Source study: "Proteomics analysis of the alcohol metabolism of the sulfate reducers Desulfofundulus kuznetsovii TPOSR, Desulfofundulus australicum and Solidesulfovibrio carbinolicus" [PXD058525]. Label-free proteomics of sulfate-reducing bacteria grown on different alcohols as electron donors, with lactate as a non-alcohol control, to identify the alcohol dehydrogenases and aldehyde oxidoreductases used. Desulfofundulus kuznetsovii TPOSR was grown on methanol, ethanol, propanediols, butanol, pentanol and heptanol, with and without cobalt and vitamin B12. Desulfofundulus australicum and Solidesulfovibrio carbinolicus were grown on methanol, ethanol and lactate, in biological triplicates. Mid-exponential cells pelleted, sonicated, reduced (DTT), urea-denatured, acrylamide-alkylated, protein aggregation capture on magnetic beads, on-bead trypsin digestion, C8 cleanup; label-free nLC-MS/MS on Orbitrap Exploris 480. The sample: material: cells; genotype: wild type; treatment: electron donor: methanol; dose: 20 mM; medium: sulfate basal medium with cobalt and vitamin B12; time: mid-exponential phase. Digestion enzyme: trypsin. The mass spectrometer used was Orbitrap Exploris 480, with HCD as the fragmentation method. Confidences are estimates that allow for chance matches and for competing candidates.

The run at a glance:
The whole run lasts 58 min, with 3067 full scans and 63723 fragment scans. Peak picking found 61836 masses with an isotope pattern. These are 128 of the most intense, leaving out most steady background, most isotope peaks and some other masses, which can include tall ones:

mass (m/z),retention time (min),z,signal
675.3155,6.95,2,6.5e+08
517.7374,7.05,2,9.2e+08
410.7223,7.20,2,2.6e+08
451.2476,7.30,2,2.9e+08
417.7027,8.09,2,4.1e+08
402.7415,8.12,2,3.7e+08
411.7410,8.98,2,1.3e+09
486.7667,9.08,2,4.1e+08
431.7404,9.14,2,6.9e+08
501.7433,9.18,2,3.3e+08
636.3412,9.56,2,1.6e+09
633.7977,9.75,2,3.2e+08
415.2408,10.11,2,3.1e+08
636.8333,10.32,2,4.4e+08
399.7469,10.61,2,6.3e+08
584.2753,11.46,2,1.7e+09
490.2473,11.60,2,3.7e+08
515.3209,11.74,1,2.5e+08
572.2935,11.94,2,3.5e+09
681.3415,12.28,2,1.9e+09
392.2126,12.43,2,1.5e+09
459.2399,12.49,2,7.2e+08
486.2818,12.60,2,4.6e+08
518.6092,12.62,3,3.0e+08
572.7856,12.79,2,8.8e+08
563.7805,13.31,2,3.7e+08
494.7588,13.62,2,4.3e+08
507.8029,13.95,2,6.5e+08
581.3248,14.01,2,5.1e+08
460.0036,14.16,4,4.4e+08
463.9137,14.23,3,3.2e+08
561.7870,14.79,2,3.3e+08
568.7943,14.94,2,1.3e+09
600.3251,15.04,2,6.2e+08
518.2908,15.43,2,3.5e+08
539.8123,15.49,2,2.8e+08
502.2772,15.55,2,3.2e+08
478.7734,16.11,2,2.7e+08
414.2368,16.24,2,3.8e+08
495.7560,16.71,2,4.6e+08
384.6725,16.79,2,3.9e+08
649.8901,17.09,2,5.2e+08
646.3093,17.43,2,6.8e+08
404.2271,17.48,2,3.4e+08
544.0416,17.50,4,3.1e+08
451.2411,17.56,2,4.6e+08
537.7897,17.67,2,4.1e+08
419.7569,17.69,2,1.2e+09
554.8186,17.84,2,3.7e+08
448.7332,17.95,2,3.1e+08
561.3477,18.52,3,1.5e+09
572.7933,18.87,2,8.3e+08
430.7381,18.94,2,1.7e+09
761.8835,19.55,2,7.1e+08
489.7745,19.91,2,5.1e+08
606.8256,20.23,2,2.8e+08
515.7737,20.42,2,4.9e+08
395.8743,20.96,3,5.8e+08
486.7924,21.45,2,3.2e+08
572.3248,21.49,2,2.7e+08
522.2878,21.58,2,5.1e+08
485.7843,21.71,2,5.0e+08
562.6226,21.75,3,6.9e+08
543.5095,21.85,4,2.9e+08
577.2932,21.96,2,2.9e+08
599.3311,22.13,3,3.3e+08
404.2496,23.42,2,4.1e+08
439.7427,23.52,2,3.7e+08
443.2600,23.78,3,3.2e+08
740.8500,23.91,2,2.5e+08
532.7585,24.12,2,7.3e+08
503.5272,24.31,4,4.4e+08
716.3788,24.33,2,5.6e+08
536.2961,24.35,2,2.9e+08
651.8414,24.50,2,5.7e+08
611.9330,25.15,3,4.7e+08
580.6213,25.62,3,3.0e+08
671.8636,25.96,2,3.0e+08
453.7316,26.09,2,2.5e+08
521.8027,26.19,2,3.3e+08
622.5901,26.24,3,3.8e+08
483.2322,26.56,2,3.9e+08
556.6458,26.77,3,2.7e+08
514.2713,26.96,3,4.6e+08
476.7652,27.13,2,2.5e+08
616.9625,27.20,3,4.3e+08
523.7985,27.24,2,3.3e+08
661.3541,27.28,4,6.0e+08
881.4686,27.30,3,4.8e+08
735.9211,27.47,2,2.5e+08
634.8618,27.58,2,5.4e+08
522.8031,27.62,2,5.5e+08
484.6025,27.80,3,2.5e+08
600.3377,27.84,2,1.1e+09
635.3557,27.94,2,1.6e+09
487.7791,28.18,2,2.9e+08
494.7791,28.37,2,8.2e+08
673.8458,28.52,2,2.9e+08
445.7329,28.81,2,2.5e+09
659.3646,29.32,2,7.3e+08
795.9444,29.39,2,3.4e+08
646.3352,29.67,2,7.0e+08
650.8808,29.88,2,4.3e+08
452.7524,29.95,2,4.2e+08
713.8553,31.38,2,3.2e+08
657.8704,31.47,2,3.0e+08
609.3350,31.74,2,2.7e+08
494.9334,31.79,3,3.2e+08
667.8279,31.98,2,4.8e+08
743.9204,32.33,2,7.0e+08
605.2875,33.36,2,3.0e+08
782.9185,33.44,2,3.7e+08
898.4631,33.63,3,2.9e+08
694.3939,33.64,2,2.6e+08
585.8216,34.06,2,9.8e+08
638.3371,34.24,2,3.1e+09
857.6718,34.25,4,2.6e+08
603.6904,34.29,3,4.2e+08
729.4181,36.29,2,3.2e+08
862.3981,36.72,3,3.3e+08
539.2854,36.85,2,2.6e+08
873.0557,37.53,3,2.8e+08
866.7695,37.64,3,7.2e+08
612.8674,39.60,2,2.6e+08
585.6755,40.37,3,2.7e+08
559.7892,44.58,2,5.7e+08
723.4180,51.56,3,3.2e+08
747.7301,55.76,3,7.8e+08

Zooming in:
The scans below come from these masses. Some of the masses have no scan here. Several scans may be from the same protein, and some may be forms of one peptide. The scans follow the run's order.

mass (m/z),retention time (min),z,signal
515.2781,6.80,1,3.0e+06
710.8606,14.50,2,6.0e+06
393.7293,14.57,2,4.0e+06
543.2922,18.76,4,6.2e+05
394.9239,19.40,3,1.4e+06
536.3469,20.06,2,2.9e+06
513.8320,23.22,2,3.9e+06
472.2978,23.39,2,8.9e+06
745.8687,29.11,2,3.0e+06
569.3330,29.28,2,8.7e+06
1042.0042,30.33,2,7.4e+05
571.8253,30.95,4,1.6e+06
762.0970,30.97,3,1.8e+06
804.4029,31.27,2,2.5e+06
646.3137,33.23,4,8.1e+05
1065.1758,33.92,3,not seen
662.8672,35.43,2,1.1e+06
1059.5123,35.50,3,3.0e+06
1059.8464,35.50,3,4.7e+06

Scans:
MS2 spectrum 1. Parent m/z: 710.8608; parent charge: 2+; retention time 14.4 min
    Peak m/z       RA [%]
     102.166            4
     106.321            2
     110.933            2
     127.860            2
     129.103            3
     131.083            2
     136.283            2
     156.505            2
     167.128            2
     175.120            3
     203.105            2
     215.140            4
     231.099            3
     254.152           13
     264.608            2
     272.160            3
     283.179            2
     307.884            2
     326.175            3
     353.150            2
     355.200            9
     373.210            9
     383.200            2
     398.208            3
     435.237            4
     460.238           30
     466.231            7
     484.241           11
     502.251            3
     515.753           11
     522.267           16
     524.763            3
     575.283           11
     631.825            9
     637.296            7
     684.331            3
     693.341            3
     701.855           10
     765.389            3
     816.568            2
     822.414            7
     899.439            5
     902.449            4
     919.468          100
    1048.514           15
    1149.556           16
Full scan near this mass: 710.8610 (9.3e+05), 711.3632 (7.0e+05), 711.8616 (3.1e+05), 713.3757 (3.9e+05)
Ions assigned:
131.083,a2
175.120,y1
203.105,int. TE-CO
215.140,int. TL
231.099,int. TE
254.152,b3-H2O
272.160,b3
283.179,int. PGK
355.200,b4-H2O
373.210,b4
383.200,y6²⁺
398.208,int. PGKD
435.237,y3
460.238,y8²⁺
484.241,b5-H2O
502.251,b5
515.753,y9-H2O²⁺
522.267,y4
524.763,y9²⁺
575.283,y10²⁺
631.825,y11²⁺
637.296,y5
701.855,parent-H2O²⁺
765.389,y6
822.414,y7
902.449,y8-NH3
919.468,y8
1048.514,y9
1149.556,y10
First choice: GTLTEPGKDSPYR 0.99
Protein: Glutamine--tRNA ligase (glnS, A0A4P6I5M8, Solidesulfovibrio carbinolicus)

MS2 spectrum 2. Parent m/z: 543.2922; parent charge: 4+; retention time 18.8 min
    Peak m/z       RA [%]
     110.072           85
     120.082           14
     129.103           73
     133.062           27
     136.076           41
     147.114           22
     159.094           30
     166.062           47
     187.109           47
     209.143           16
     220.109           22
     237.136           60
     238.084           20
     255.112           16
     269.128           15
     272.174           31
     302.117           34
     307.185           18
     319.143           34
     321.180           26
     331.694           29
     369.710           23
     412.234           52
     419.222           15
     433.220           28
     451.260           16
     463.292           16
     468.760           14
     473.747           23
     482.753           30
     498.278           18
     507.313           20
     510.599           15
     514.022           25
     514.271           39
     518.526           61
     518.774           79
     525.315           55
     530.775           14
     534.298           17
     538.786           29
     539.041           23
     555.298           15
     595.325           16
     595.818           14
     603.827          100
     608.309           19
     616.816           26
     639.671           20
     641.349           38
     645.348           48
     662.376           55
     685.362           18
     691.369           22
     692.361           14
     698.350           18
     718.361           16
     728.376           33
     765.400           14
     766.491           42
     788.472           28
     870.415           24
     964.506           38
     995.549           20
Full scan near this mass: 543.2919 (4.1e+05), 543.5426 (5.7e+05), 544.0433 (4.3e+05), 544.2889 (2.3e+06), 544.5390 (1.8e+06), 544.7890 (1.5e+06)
Ions assigned:
110.072,imm H
120.082,imm F
129.103,y1-H2O
136.076,imm Y
147.114,y1
209.143,a2
237.136,b2
269.128,int. PNG
321.180,b5²⁺
331.694,y6²⁺
369.710,b6²⁺
412.234,y4
473.747,b8-H2O²⁺
482.753,b8²⁺
498.278,y9²⁺
510.599,y14³⁺
518.526,y18⁴⁺
518.774,y18⁴⁺+i
525.315,y5
538.786,parent-H2O⁴⁺
539.041,parent-NH3⁴⁺
555.298,y10²⁺
603.827,y11²⁺
608.309,b11-NH3²⁺
616.816,b11²⁺
641.349,b5
645.348,y17³⁺
662.376,y6
698.350,b12²⁺
765.400,y14²⁺
964.506,b8
995.549,y9
First choice: VHTRFPPEPNGYLHIGHAK 0.99
Protein: Glutamine--tRNA ligase (glnS, A0A4P6I5M8, Solidesulfovibrio carbinolicus)

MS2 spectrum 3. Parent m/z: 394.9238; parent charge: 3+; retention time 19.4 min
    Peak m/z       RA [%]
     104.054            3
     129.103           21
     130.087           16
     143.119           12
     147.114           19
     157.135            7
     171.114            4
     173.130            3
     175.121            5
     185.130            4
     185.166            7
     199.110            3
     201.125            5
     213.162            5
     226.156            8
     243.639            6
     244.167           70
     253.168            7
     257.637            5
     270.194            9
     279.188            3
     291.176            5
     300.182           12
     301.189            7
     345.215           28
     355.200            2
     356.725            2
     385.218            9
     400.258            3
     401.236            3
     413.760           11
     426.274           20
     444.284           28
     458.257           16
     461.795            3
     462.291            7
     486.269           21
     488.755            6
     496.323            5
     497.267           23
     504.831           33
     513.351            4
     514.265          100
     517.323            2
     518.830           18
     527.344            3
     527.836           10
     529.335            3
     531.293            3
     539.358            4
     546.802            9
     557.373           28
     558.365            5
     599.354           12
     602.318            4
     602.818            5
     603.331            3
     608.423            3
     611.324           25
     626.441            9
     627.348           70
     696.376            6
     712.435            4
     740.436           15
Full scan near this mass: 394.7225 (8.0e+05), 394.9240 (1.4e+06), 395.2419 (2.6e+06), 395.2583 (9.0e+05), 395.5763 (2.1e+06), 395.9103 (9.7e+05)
Ions assigned:
104.054,imm M
129.103,y1-H2O
130.087,y1-NH3
147.114,y1
253.168,b2-NH3
270.194,b2
401.236,b3
413.760,b7²⁺
458.257,b4
462.291,b8²⁺
496.323,y4-NH3
513.351,y4
518.830,b9²⁺
626.441,y5
First choice: RLMGVLRPLK 0.99
Protein: Glutamine--tRNA ligase (glnS, A0A4P6I5M8, Solidesulfovibrio carbinolicus)
Probably co-isolated: LRDEILVTPK [z=3] - y2 244.167, y3 345.215, y4 444.284, b4 514.265, y5 557.373, b5 627.348, b6 740.436

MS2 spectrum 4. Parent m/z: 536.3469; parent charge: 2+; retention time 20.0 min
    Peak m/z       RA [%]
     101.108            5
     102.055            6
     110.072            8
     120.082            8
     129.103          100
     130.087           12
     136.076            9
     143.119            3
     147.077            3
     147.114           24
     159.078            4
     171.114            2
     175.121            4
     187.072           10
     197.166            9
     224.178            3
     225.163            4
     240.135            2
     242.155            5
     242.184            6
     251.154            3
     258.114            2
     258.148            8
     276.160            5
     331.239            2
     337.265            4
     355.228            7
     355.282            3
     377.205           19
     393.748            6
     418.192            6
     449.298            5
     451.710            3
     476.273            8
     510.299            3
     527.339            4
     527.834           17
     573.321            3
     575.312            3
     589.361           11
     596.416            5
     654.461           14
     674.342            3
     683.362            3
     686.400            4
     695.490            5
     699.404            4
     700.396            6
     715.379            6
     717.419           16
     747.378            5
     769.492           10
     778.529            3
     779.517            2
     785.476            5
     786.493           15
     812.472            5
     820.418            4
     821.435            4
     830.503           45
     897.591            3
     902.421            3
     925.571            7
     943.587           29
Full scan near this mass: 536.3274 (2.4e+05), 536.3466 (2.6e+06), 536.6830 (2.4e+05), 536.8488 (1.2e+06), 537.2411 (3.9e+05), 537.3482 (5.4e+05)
Ions assigned:
101.108,a1
102.055,imm E
129.103,y1-H2O
130.087,y1-NH3
147.114,y1
224.178,b2-H2O
225.163,b2-NH3
242.184,b2
258.148,y2-H2O
276.160,y2
337.265,b3-H2O
377.205,y3
476.273,y4
527.339,parent-H2O²⁺
527.834,parent-NH3²⁺
589.361,y5
596.416,b5
695.490,b6
699.404,y6-H2O
700.396,y6-NH3
717.419,y6
778.529,b7-H2O
830.503,y7
925.571,b8
943.587,y8
First choice: KLIQLVTEK 0.99
Protein: Glutamine--tRNA ligase (glnS, A0A4P6I5M8, Solidesulfovibrio carbinolicus)

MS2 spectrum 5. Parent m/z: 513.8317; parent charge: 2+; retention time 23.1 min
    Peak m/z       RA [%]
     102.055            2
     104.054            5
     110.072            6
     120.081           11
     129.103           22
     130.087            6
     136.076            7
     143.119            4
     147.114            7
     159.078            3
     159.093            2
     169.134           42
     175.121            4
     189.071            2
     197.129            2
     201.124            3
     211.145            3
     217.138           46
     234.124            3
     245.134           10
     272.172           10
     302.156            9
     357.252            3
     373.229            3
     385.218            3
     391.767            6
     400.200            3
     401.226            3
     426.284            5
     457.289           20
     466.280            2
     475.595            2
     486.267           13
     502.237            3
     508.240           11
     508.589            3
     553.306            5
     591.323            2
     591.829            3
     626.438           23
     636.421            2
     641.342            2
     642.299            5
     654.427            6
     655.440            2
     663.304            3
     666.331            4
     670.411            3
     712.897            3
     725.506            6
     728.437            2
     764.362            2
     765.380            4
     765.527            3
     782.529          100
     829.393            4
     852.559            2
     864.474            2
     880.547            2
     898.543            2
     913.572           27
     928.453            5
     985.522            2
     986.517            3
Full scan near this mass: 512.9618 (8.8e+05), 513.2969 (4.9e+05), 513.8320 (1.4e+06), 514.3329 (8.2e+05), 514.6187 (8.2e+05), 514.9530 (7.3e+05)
Against scan 3, the neutral mass is about 156.10 Da lighter. Recurring here: that scan's y1 and y5. Shifted by that mass: scan 3's b3 to 245.134 (b2 here), b4 to 302.156 (b3 here), y4 to 357.252 (y3 here).
Ions assigned:
104.054,imm M
129.103,y1-H2O
130.087,y1-NH3
147.114,y1
189.071,int. MG
211.145,int. PL
217.138,a2
245.134,b2
302.156,b3
357.252,y3
373.229,a4
391.767,y7²⁺
401.226,b4
426.284,int. GVLR
457.289,y8²⁺
626.438,y5
670.411,b6
725.506,y6
782.529,y7
852.559,a8
880.547,b8
913.572,y8
First choice: LMGVLRPLK 0.99
Protein: Glutamine--tRNA ligase (glnS, A0A4P6I5M8, Solidesulfovibrio carbinolicus)

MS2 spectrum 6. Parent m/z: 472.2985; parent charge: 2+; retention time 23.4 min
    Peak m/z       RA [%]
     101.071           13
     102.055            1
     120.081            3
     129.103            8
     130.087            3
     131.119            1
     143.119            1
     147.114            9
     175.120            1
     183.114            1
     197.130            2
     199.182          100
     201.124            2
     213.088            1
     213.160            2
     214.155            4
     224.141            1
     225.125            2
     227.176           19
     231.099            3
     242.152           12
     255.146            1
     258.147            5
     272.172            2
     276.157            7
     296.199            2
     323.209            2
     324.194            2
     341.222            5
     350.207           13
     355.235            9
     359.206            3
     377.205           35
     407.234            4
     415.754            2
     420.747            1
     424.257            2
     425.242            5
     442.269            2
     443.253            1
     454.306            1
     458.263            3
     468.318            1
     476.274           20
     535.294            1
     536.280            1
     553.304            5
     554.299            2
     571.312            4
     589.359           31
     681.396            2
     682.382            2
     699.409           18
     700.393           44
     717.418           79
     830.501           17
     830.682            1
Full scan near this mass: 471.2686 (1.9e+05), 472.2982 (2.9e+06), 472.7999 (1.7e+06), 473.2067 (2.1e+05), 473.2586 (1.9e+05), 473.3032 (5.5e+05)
Compared with scan 4, the neutral mass is about 128.10 Da lighter. Recurring here: that scan's y1, y2, y3, y4, y5, y6 and y7. Shifted by that mass: scan 4's b5 to 468.318 (b4 here).
Ions assigned:
101.071,imm Q
102.055,imm E
129.103,y1-H2O
130.087,y1-NH3
147.114,y1
183.114,int. VT-H2O
199.182,a2
201.124,int. VT
213.088,int. TE-H2O
213.160,int. LV
214.155,int. IQ-CO
227.176,b2
231.099,int. TE
242.152,int. IQ
258.147,y2-H2O
276.157,y2
341.222,int. QLV
350.207,y6-H2O²⁺
355.235,b3
377.205,y3
415.754,y7²⁺
442.269,int. QLVT
443.253,int. LVTE
454.306,int. IQLV
458.263,y4-H2O
468.318,b4
476.274,y4
589.359,y5
699.409,y6-H2O
700.393,y6-NH3
717.418,y6
830.501,y7
First choice: LIQLVTEK 0.99
Protein: Glutamine--tRNA ligase (glnS, A0A4P6I5M8, Solidesulfovibrio carbinolicus)

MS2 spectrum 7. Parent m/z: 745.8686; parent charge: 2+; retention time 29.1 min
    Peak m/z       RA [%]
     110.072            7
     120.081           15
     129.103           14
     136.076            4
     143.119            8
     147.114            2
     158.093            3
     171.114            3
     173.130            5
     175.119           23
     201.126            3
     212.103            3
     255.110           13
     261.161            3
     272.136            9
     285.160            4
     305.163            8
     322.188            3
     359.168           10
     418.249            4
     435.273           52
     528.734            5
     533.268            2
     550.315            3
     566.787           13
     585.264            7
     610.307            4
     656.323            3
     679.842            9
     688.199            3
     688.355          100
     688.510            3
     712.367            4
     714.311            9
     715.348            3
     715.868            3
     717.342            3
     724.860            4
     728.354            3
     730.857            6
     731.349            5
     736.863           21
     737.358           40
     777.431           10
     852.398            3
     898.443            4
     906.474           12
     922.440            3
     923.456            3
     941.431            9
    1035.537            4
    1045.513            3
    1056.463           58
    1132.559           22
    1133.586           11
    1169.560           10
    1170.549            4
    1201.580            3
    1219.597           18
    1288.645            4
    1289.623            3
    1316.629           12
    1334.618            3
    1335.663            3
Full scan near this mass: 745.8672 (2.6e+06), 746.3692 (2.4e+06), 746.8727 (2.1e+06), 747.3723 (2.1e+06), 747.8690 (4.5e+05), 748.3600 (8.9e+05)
Ions assigned:
120.081,imm F
158.093,y1-NH3
175.119,y1
255.110,b2-NH3
261.161,int. LF
272.136,b2
305.163,y2-NH3
322.188,y2
359.168,b3
418.249,y3-NH3
435.273,y3
528.734,b9²⁺
533.268,y4-NH3
566.787,y9²⁺
585.264,b5
610.307,y10²⁺
679.842,y11-NH3²⁺
688.355,y11²⁺
714.311,b6
736.863,parent-H2O²⁺
737.358,parent-NH3²⁺
777.431,y6
906.474,y7
941.431,b8
1056.463,b9
1132.559,y9
1169.560,b10
1201.580,y10-H2O
1219.597,y10
1316.629,b11
First choice: DRSPEENLDLFR 0.99
Protein: Glutamine--tRNA ligase (glnS, A0A4P6I5M8, Solidesulfovibrio carbinolicus)

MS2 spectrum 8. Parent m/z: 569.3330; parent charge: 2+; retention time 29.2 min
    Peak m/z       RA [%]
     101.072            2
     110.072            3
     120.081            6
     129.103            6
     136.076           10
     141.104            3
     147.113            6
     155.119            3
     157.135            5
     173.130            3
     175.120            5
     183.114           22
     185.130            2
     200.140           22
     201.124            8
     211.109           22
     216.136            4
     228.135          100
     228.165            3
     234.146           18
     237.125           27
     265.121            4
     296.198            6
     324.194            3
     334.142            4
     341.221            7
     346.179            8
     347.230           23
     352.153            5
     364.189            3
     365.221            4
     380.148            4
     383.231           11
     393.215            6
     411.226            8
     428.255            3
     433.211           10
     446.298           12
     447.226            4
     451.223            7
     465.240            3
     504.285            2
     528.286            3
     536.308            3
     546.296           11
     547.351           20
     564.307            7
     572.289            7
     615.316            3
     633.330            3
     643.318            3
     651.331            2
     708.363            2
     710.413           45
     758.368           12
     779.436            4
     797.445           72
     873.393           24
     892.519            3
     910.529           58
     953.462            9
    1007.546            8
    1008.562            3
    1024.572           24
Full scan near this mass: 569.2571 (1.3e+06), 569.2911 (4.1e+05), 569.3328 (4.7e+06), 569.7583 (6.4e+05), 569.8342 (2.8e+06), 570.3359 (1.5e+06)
Ions assigned:
129.103,y1-H2O
136.076,imm Y
147.113,y1
173.130,int. LS-CO
183.114,int. LS-H2O
200.140,a2
201.124,int. LS
211.109,b2-NH3
216.136,y2-H2O
228.135,b2
234.146,y2
324.194,b3-NH3
334.142,int. SYT-H2O
341.221,b3
346.179,int. LSY-H2O
347.230,y3
352.153,int. SYT
364.189,int. LSY
411.226,b4-NH3
428.255,b4
446.298,y4
451.223,int. SYTV
465.240,int. LSYT
547.351,y5
710.413,y6
779.436,y7-H2O
797.445,y7
892.519,y8-H2O
910.529,y8
1007.546,y9-NH3
1024.572,y9
First choice: LNLSYTVLSK 0.99
Protein: Glutamine--tRNA ligase (glnS, A0A4P6I5M8, Solidesulfovibrio carbinolicus)
Probably co-isolated: TYDWYAYR [z=2] - y1 175.120, b2 265.121, b3 380.148, y4 572.289, y5 758.368, y6 873.393

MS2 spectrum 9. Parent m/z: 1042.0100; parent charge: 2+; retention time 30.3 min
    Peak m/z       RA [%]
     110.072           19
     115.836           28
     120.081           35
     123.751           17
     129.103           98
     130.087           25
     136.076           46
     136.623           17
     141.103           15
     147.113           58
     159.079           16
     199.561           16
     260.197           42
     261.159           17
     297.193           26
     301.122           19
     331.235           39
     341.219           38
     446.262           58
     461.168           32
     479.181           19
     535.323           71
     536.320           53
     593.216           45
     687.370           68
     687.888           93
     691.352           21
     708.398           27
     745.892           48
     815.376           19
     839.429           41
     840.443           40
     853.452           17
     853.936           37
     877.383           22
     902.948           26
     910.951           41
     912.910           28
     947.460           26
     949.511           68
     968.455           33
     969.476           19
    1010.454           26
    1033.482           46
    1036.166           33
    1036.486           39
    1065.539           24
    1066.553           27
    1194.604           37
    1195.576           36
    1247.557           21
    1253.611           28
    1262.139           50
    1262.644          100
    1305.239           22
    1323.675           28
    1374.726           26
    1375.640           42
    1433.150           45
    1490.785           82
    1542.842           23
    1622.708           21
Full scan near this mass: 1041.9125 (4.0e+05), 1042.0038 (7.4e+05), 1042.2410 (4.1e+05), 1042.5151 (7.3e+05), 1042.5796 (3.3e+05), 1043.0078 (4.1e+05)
Ions assigned:
120.081,imm F
129.103,y1-H2O
130.087,y1-NH3
136.076,imm Y
147.113,y1
260.197,y2
297.193,int. PAK
331.235,y3
446.262,y4
461.168,b4-H2O
479.181,b4
593.216,b5
691.352,y6-NH3
708.398,y6
745.892,y13²⁺
853.452,y15²⁺
910.951,y16²⁺
968.455,y17²⁺
1033.482,parent-NH3²⁺
1065.539,y9
1194.604,y10
1490.785,y13
First choice: FDDTNPAKEEVEYVDAIK 0.99
Protein: Glutamine--tRNA ligase (glnS, A0A4P6I5M8, Solidesulfovibrio carbinolicus)
Probably co-isolated: APSPKPSGNIPPPIVEPAPPLPDGYVPPPPK [z=3] - y3 341.219, y5 535.323, b10 949.511, y10 1066.553

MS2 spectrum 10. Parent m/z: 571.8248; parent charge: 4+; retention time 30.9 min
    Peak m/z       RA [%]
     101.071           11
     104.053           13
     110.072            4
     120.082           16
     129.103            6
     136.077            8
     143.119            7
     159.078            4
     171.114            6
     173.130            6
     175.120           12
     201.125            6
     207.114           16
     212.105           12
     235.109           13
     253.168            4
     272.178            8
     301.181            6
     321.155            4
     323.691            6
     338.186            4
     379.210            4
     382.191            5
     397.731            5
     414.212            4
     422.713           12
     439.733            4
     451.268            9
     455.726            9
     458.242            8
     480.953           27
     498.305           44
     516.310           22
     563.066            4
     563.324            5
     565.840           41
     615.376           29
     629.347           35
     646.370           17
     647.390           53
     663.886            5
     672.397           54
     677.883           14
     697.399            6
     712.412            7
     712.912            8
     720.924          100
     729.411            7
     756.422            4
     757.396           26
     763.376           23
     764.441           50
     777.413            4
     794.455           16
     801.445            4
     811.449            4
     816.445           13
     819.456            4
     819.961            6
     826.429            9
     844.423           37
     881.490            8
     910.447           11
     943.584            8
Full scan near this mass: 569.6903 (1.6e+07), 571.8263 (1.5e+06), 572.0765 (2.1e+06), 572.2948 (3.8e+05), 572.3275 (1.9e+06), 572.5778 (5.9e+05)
Ions assigned:
101.071,imm Q
104.053,imm M
136.077,imm Y
175.120,y1
212.105,int. PN
253.168,b2-NH3
321.155,y2-NH3
338.186,y2
379.210,b6²⁺
414.212,b7-NH3²⁺
451.268,y3
480.953,y12³⁺
498.305,b4
516.310,y8²⁺
565.840,y9²⁺
615.376,y10²⁺
629.347,b5
647.390,y5
663.886,y11-NH3²⁺
672.397,y11²⁺
712.412,y12-NH3²⁺
712.912,y12-NH3²⁺+i
720.924,y12²⁺
729.411,a6
757.396,b6
764.441,y13²⁺
819.456,b14²⁺
819.961,y14-NH3²⁺
826.429,b7-H2O
First choice: LRIDMQSPNVVLRDPVIYR 0.99
Protein: Glutamine--tRNA ligase (glnS, A0A4P6I5M8, Solidesulfovibrio carbinolicus)

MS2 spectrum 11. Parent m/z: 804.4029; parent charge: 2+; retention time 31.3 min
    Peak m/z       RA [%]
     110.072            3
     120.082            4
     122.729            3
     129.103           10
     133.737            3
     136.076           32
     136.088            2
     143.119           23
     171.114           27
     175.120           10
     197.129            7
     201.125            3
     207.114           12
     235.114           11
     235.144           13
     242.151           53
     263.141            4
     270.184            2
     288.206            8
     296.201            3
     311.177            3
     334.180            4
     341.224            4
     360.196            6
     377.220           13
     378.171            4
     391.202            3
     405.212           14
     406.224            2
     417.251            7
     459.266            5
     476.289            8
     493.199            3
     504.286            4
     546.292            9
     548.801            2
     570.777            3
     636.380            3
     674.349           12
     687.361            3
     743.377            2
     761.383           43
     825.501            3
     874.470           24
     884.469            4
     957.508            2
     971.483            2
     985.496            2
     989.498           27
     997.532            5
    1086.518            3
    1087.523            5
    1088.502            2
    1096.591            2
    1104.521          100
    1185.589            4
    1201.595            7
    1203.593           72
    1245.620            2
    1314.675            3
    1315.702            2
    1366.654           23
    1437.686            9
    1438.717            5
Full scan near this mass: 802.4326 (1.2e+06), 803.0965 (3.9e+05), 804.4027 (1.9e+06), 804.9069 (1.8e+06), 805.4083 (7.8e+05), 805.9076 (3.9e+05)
Ions assigned:
136.076,imm Y
143.119,a2
171.114,b2
175.120,y1
201.125,int. LS
235.144,int. YV-CO
242.151,b3
263.141,int. YV
288.206,y2
334.180,int. AYV
377.220,a4
378.171,int. YVD
405.212,b4
417.251,y3
476.289,a5
493.199,int. YVDD
504.286,b5
546.292,y4
674.349,y5
743.377,y6-H2O
761.383,y6
874.470,y7
971.483,y8-H2O
989.498,y8
1086.518,y9-H2O
1104.521,y9
1185.589,y10-H2O
1203.593,y10
1366.654,y11
1437.686,y12
First choice: GLAYVDDLSQEEIR 0.99
Protein: Glutamine--tRNA ligase (glnS, A0A4P6I5M8, Solidesulfovibrio carbinolicus)

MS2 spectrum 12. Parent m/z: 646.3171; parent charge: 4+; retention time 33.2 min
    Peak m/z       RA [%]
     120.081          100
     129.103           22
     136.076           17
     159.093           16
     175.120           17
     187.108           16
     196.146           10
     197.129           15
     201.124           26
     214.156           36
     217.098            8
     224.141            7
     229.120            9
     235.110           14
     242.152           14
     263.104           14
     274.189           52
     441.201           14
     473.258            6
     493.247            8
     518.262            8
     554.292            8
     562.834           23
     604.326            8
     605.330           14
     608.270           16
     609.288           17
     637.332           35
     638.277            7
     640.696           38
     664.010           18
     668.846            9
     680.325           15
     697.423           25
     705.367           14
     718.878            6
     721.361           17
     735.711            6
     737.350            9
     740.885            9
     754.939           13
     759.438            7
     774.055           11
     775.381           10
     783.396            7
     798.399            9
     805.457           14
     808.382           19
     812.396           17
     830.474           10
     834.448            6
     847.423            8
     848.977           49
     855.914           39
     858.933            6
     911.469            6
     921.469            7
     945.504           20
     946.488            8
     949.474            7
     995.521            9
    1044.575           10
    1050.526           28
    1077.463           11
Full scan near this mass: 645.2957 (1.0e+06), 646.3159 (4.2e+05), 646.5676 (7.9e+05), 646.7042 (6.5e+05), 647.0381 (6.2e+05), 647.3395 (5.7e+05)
Compared with scan 9, the neutral mass is about 499.23 Da heavier. Moved by the same mass, divided by the ion's charge: scan 9's y2 to 759.438 (y6 here), y3 to 830.474 (y7 here), y4 to 945.504 (y8 here), y13²⁺ to 995.521 (y17²⁺ here).
Ions assigned:
120.081,imm F
136.076,imm Y
175.120,y1
235.110,a2
263.104,b2
274.189,y2
473.258,y8²⁺
518.262,y4
604.326,y10²⁺
664.010,y17³⁺
668.846,y11²⁺
735.711,y19³⁺
759.438,y6
774.055,y20³⁺
812.396,y21³⁺
830.474,y7
847.423,y14²⁺
911.469,y15²⁺
945.504,y8
995.521,y17²⁺
1044.575,y9
First choice: FDDTNPAKEEVEYVDAIKEDVR 0.99
Protein: Glutamine--tRNA ligase (glnS, A0A4P6I5M8, Solidesulfovibrio carbinolicus)
Probably co-isolated: QITDLLDAAGM[Oxidation]K [z=2] - b2 242.152, y5 493.247, y6 608.270, y7 721.361, y8 834.448, y9 949.474, y10 1050.526

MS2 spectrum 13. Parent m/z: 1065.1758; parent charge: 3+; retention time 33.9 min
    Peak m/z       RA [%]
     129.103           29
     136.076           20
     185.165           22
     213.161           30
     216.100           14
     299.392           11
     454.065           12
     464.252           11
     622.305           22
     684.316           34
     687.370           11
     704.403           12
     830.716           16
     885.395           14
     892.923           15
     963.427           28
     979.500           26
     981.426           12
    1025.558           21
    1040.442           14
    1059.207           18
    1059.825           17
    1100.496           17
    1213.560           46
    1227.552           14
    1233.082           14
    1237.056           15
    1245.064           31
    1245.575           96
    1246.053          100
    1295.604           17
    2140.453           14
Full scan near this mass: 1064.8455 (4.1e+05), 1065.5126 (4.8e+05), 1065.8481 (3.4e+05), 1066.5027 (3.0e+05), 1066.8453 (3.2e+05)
Ions assigned:
136.076,imm Y
185.165,a2
213.161,b2
622.305,y6
687.370,b6-NH3
704.403,b6
963.427,y9
981.426,y17-NH3²⁺
1100.496,y10
1245.064,y22²⁺
1245.575,y22²⁺+i
First choice: LVITNYPEGQVEDINFPYHPEDTAM[Oxidation]GAR via the M+1 peak 0.50; or LVITNYPEGQVEDIN[Deamidated]FPYHPEDTAM[Oxidation]GAR 0.05
Protein: Glutamine--tRNA ligase (glnS, A0A4P6I5M8, Solidesulfovibrio carbinolicus), if the peptide is right

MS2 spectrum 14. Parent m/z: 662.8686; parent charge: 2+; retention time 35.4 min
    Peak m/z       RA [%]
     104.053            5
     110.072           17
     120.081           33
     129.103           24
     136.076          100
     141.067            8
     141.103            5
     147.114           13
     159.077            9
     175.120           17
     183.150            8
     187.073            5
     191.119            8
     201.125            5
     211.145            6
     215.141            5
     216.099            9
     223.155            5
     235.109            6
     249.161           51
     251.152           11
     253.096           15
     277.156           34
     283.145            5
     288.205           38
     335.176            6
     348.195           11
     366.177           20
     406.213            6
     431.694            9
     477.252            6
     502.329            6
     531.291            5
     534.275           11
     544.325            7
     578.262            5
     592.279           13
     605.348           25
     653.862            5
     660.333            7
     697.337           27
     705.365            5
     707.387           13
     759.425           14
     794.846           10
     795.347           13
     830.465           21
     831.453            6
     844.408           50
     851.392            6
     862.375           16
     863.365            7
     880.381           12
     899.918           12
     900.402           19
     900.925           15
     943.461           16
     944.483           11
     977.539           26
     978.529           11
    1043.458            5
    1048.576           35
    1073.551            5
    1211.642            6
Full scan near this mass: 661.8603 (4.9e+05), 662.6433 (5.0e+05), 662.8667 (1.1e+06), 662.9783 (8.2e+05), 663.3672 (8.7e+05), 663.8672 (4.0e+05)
Ions assigned:
120.081,imm F
129.103,y1-H2O
136.076,imm Y
147.114,y1
249.161,a2
277.156,b2
348.195,b3
477.252,b4-H2O
502.329,y4
653.862,parent-H2O²⁺
759.425,y6
830.465,y7
977.539,y8
1048.576,y9
1211.642,y10
First choice: LYAFAEQLIEK 0.95
Protein: Glutamine--tRNA ligase (glnS, A0A4P6I5M8, Solidesulfovibrio carbinolicus)
Probably co-isolated: DHIPDSQSYVFYMDIR [z=3] - y1 175.120, b2 253.096, y2 288.205, b3 366.177, y4 534.275, b5 578.262, y5 697.337, y6 844.408, b8 880.381, b9 1043.458

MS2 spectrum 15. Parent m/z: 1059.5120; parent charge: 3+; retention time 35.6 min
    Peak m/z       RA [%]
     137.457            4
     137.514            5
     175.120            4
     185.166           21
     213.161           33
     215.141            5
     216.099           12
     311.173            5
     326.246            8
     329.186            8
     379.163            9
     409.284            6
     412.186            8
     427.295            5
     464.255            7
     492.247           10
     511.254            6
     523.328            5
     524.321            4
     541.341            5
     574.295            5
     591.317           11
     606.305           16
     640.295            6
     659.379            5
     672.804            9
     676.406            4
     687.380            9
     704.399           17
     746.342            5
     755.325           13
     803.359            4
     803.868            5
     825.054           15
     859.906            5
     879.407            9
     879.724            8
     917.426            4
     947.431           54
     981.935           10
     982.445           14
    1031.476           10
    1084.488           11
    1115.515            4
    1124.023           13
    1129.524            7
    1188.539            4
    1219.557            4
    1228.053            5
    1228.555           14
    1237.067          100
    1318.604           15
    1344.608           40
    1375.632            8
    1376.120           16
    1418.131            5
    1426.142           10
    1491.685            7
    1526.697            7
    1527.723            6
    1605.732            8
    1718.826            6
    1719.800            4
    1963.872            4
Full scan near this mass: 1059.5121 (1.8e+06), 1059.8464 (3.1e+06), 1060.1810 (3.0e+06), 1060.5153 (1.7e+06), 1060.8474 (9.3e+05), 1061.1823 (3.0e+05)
Ions assigned:
175.120,y1
185.166,a2
213.161,b2
215.141,int. IT
216.099,int. TN
311.173,int. ITN-H2O
326.246,b3
329.186,int. ITN
379.163,int. TNY
409.284,b4-H2O
412.186,int. PEGQ
427.295,b4
492.247,int. ITNY
511.254,int. PEGQV
523.328,b5-H2O
541.341,b5
606.305,y6
640.295,int. PEGQVE
672.804,y12²⁺
676.406,a6
687.380,b6-NH3
704.399,b6
746.342,y13²⁺
803.359,y14²⁺
859.906,y15²⁺
917.426,y16²⁺
947.431,y9
981.935,y17²⁺
982.445,y17²⁺+i
1031.476,y18²⁺
1084.488,y10
1115.515,y20-NH3²⁺
1124.023,y20²⁺
1188.539,y21²⁺
1228.053,y22-H2O²⁺
1228.555,y22-NH3²⁺
1237.067,y22²⁺
1318.604,y23²⁺
1344.608,y12
1375.632,y24²⁺
1426.142,y25²⁺
1491.685,y13
1605.732,y14
1718.826,y15
First choice: LVITNYPEGQVEDINFPYHPEDTAMGAR 0.99
Protein: Glutamine--tRNA ligase (glnS, A0A4P6I5M8, Solidesulfovibrio carbinolicus)

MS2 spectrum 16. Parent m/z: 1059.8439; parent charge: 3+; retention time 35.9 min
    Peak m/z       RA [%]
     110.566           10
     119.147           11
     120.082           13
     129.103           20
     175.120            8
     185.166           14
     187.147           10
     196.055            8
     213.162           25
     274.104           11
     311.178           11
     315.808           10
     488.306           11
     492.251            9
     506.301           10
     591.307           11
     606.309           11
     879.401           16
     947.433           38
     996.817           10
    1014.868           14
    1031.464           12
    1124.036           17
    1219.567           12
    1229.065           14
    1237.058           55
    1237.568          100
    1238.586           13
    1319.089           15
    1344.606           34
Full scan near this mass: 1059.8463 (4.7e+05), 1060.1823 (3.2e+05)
Ions assigned:
120.082,imm F
175.120,y1
185.166,a2
213.162,b2
492.251,int. ITNY
606.309,y6
947.433,y9
1031.464,y18²⁺
1124.036,y20²⁺
1237.058,y22²⁺
1237.568,y22²⁺+i
1344.606,y12
First choice: LVITNYPEGQVEDINFPYHPEDTAMGAR via the M+1 peak 0.60; or LVITNYPEGQVEDIN[Deamidated]FPYHPEDTAMGAR 0.10; or LVITN[Deamidated]YPEGQVEDINFPYHPEDTAMGAR 0.10; or LVITNYPEGQ[Deamidated]VEDINFPYHPEDTAMGAR 0.05
Protein: Glutamine--tRNA ligase (glnS, A0A4P6I5M8, Solidesulfovibrio carbinolicus)

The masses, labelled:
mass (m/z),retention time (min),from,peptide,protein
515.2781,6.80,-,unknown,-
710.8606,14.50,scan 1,GTLTEPGKDSPYR,glnS
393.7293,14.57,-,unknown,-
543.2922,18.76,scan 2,VHTRFPPEPNGYLHIGHAK,glnS
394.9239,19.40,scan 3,RLMGVLRPLK,glnS
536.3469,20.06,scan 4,KLIQLVTEK,glnS
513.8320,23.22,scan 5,LMGVLRPLK,glnS
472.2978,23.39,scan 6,LIQLVTEK,glnS
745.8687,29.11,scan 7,DRSPEENLDLFR,glnS
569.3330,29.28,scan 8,LNLSYTVLSK,glnS
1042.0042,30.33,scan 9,FDDTNPAKEEVEYVDAIK,glnS
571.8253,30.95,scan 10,LRIDMQSPNVVLRDPVIYR,glnS
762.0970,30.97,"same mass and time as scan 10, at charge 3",LRIDMQSPNVVLRDPVIYR,glnS
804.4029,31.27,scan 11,GLAYVDDLSQEEIR,glnS
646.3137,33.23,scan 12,FDDTNPAKEEVEYVDAIKEDVR,glnS
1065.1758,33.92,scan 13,LVITNYPEGQVEDINFPYHPEDTAM[Oxidation]GAR via the M+1 peak (uncertain),"glnS, if the peptide is right"
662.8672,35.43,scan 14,LYAFAEQLIEK,glnS
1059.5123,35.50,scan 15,LVITNYPEGQVEDINFPYHPEDTAMGAR,glnS
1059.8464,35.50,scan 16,LVITNYPEGQVEDINFPYHPEDTAMGAR via the M+1 peak (modification uncertain),glnS

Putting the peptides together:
- Scans 1, 2, 3, 4, 5, 6, 7, 8, 9, 10, 11, 12, 14, 15 and 16: 14 peptides of Glutamine--tRNA ligase (glnS, A0A4P6I5M8, Solidesulfovibrio carbinolicus). These scans cover residues 38-56, 76-97, 117-141, 145-169, 185-203, 272-281, 283-291 and 352-389 of its 567 residues. Scan 13 may belong here too.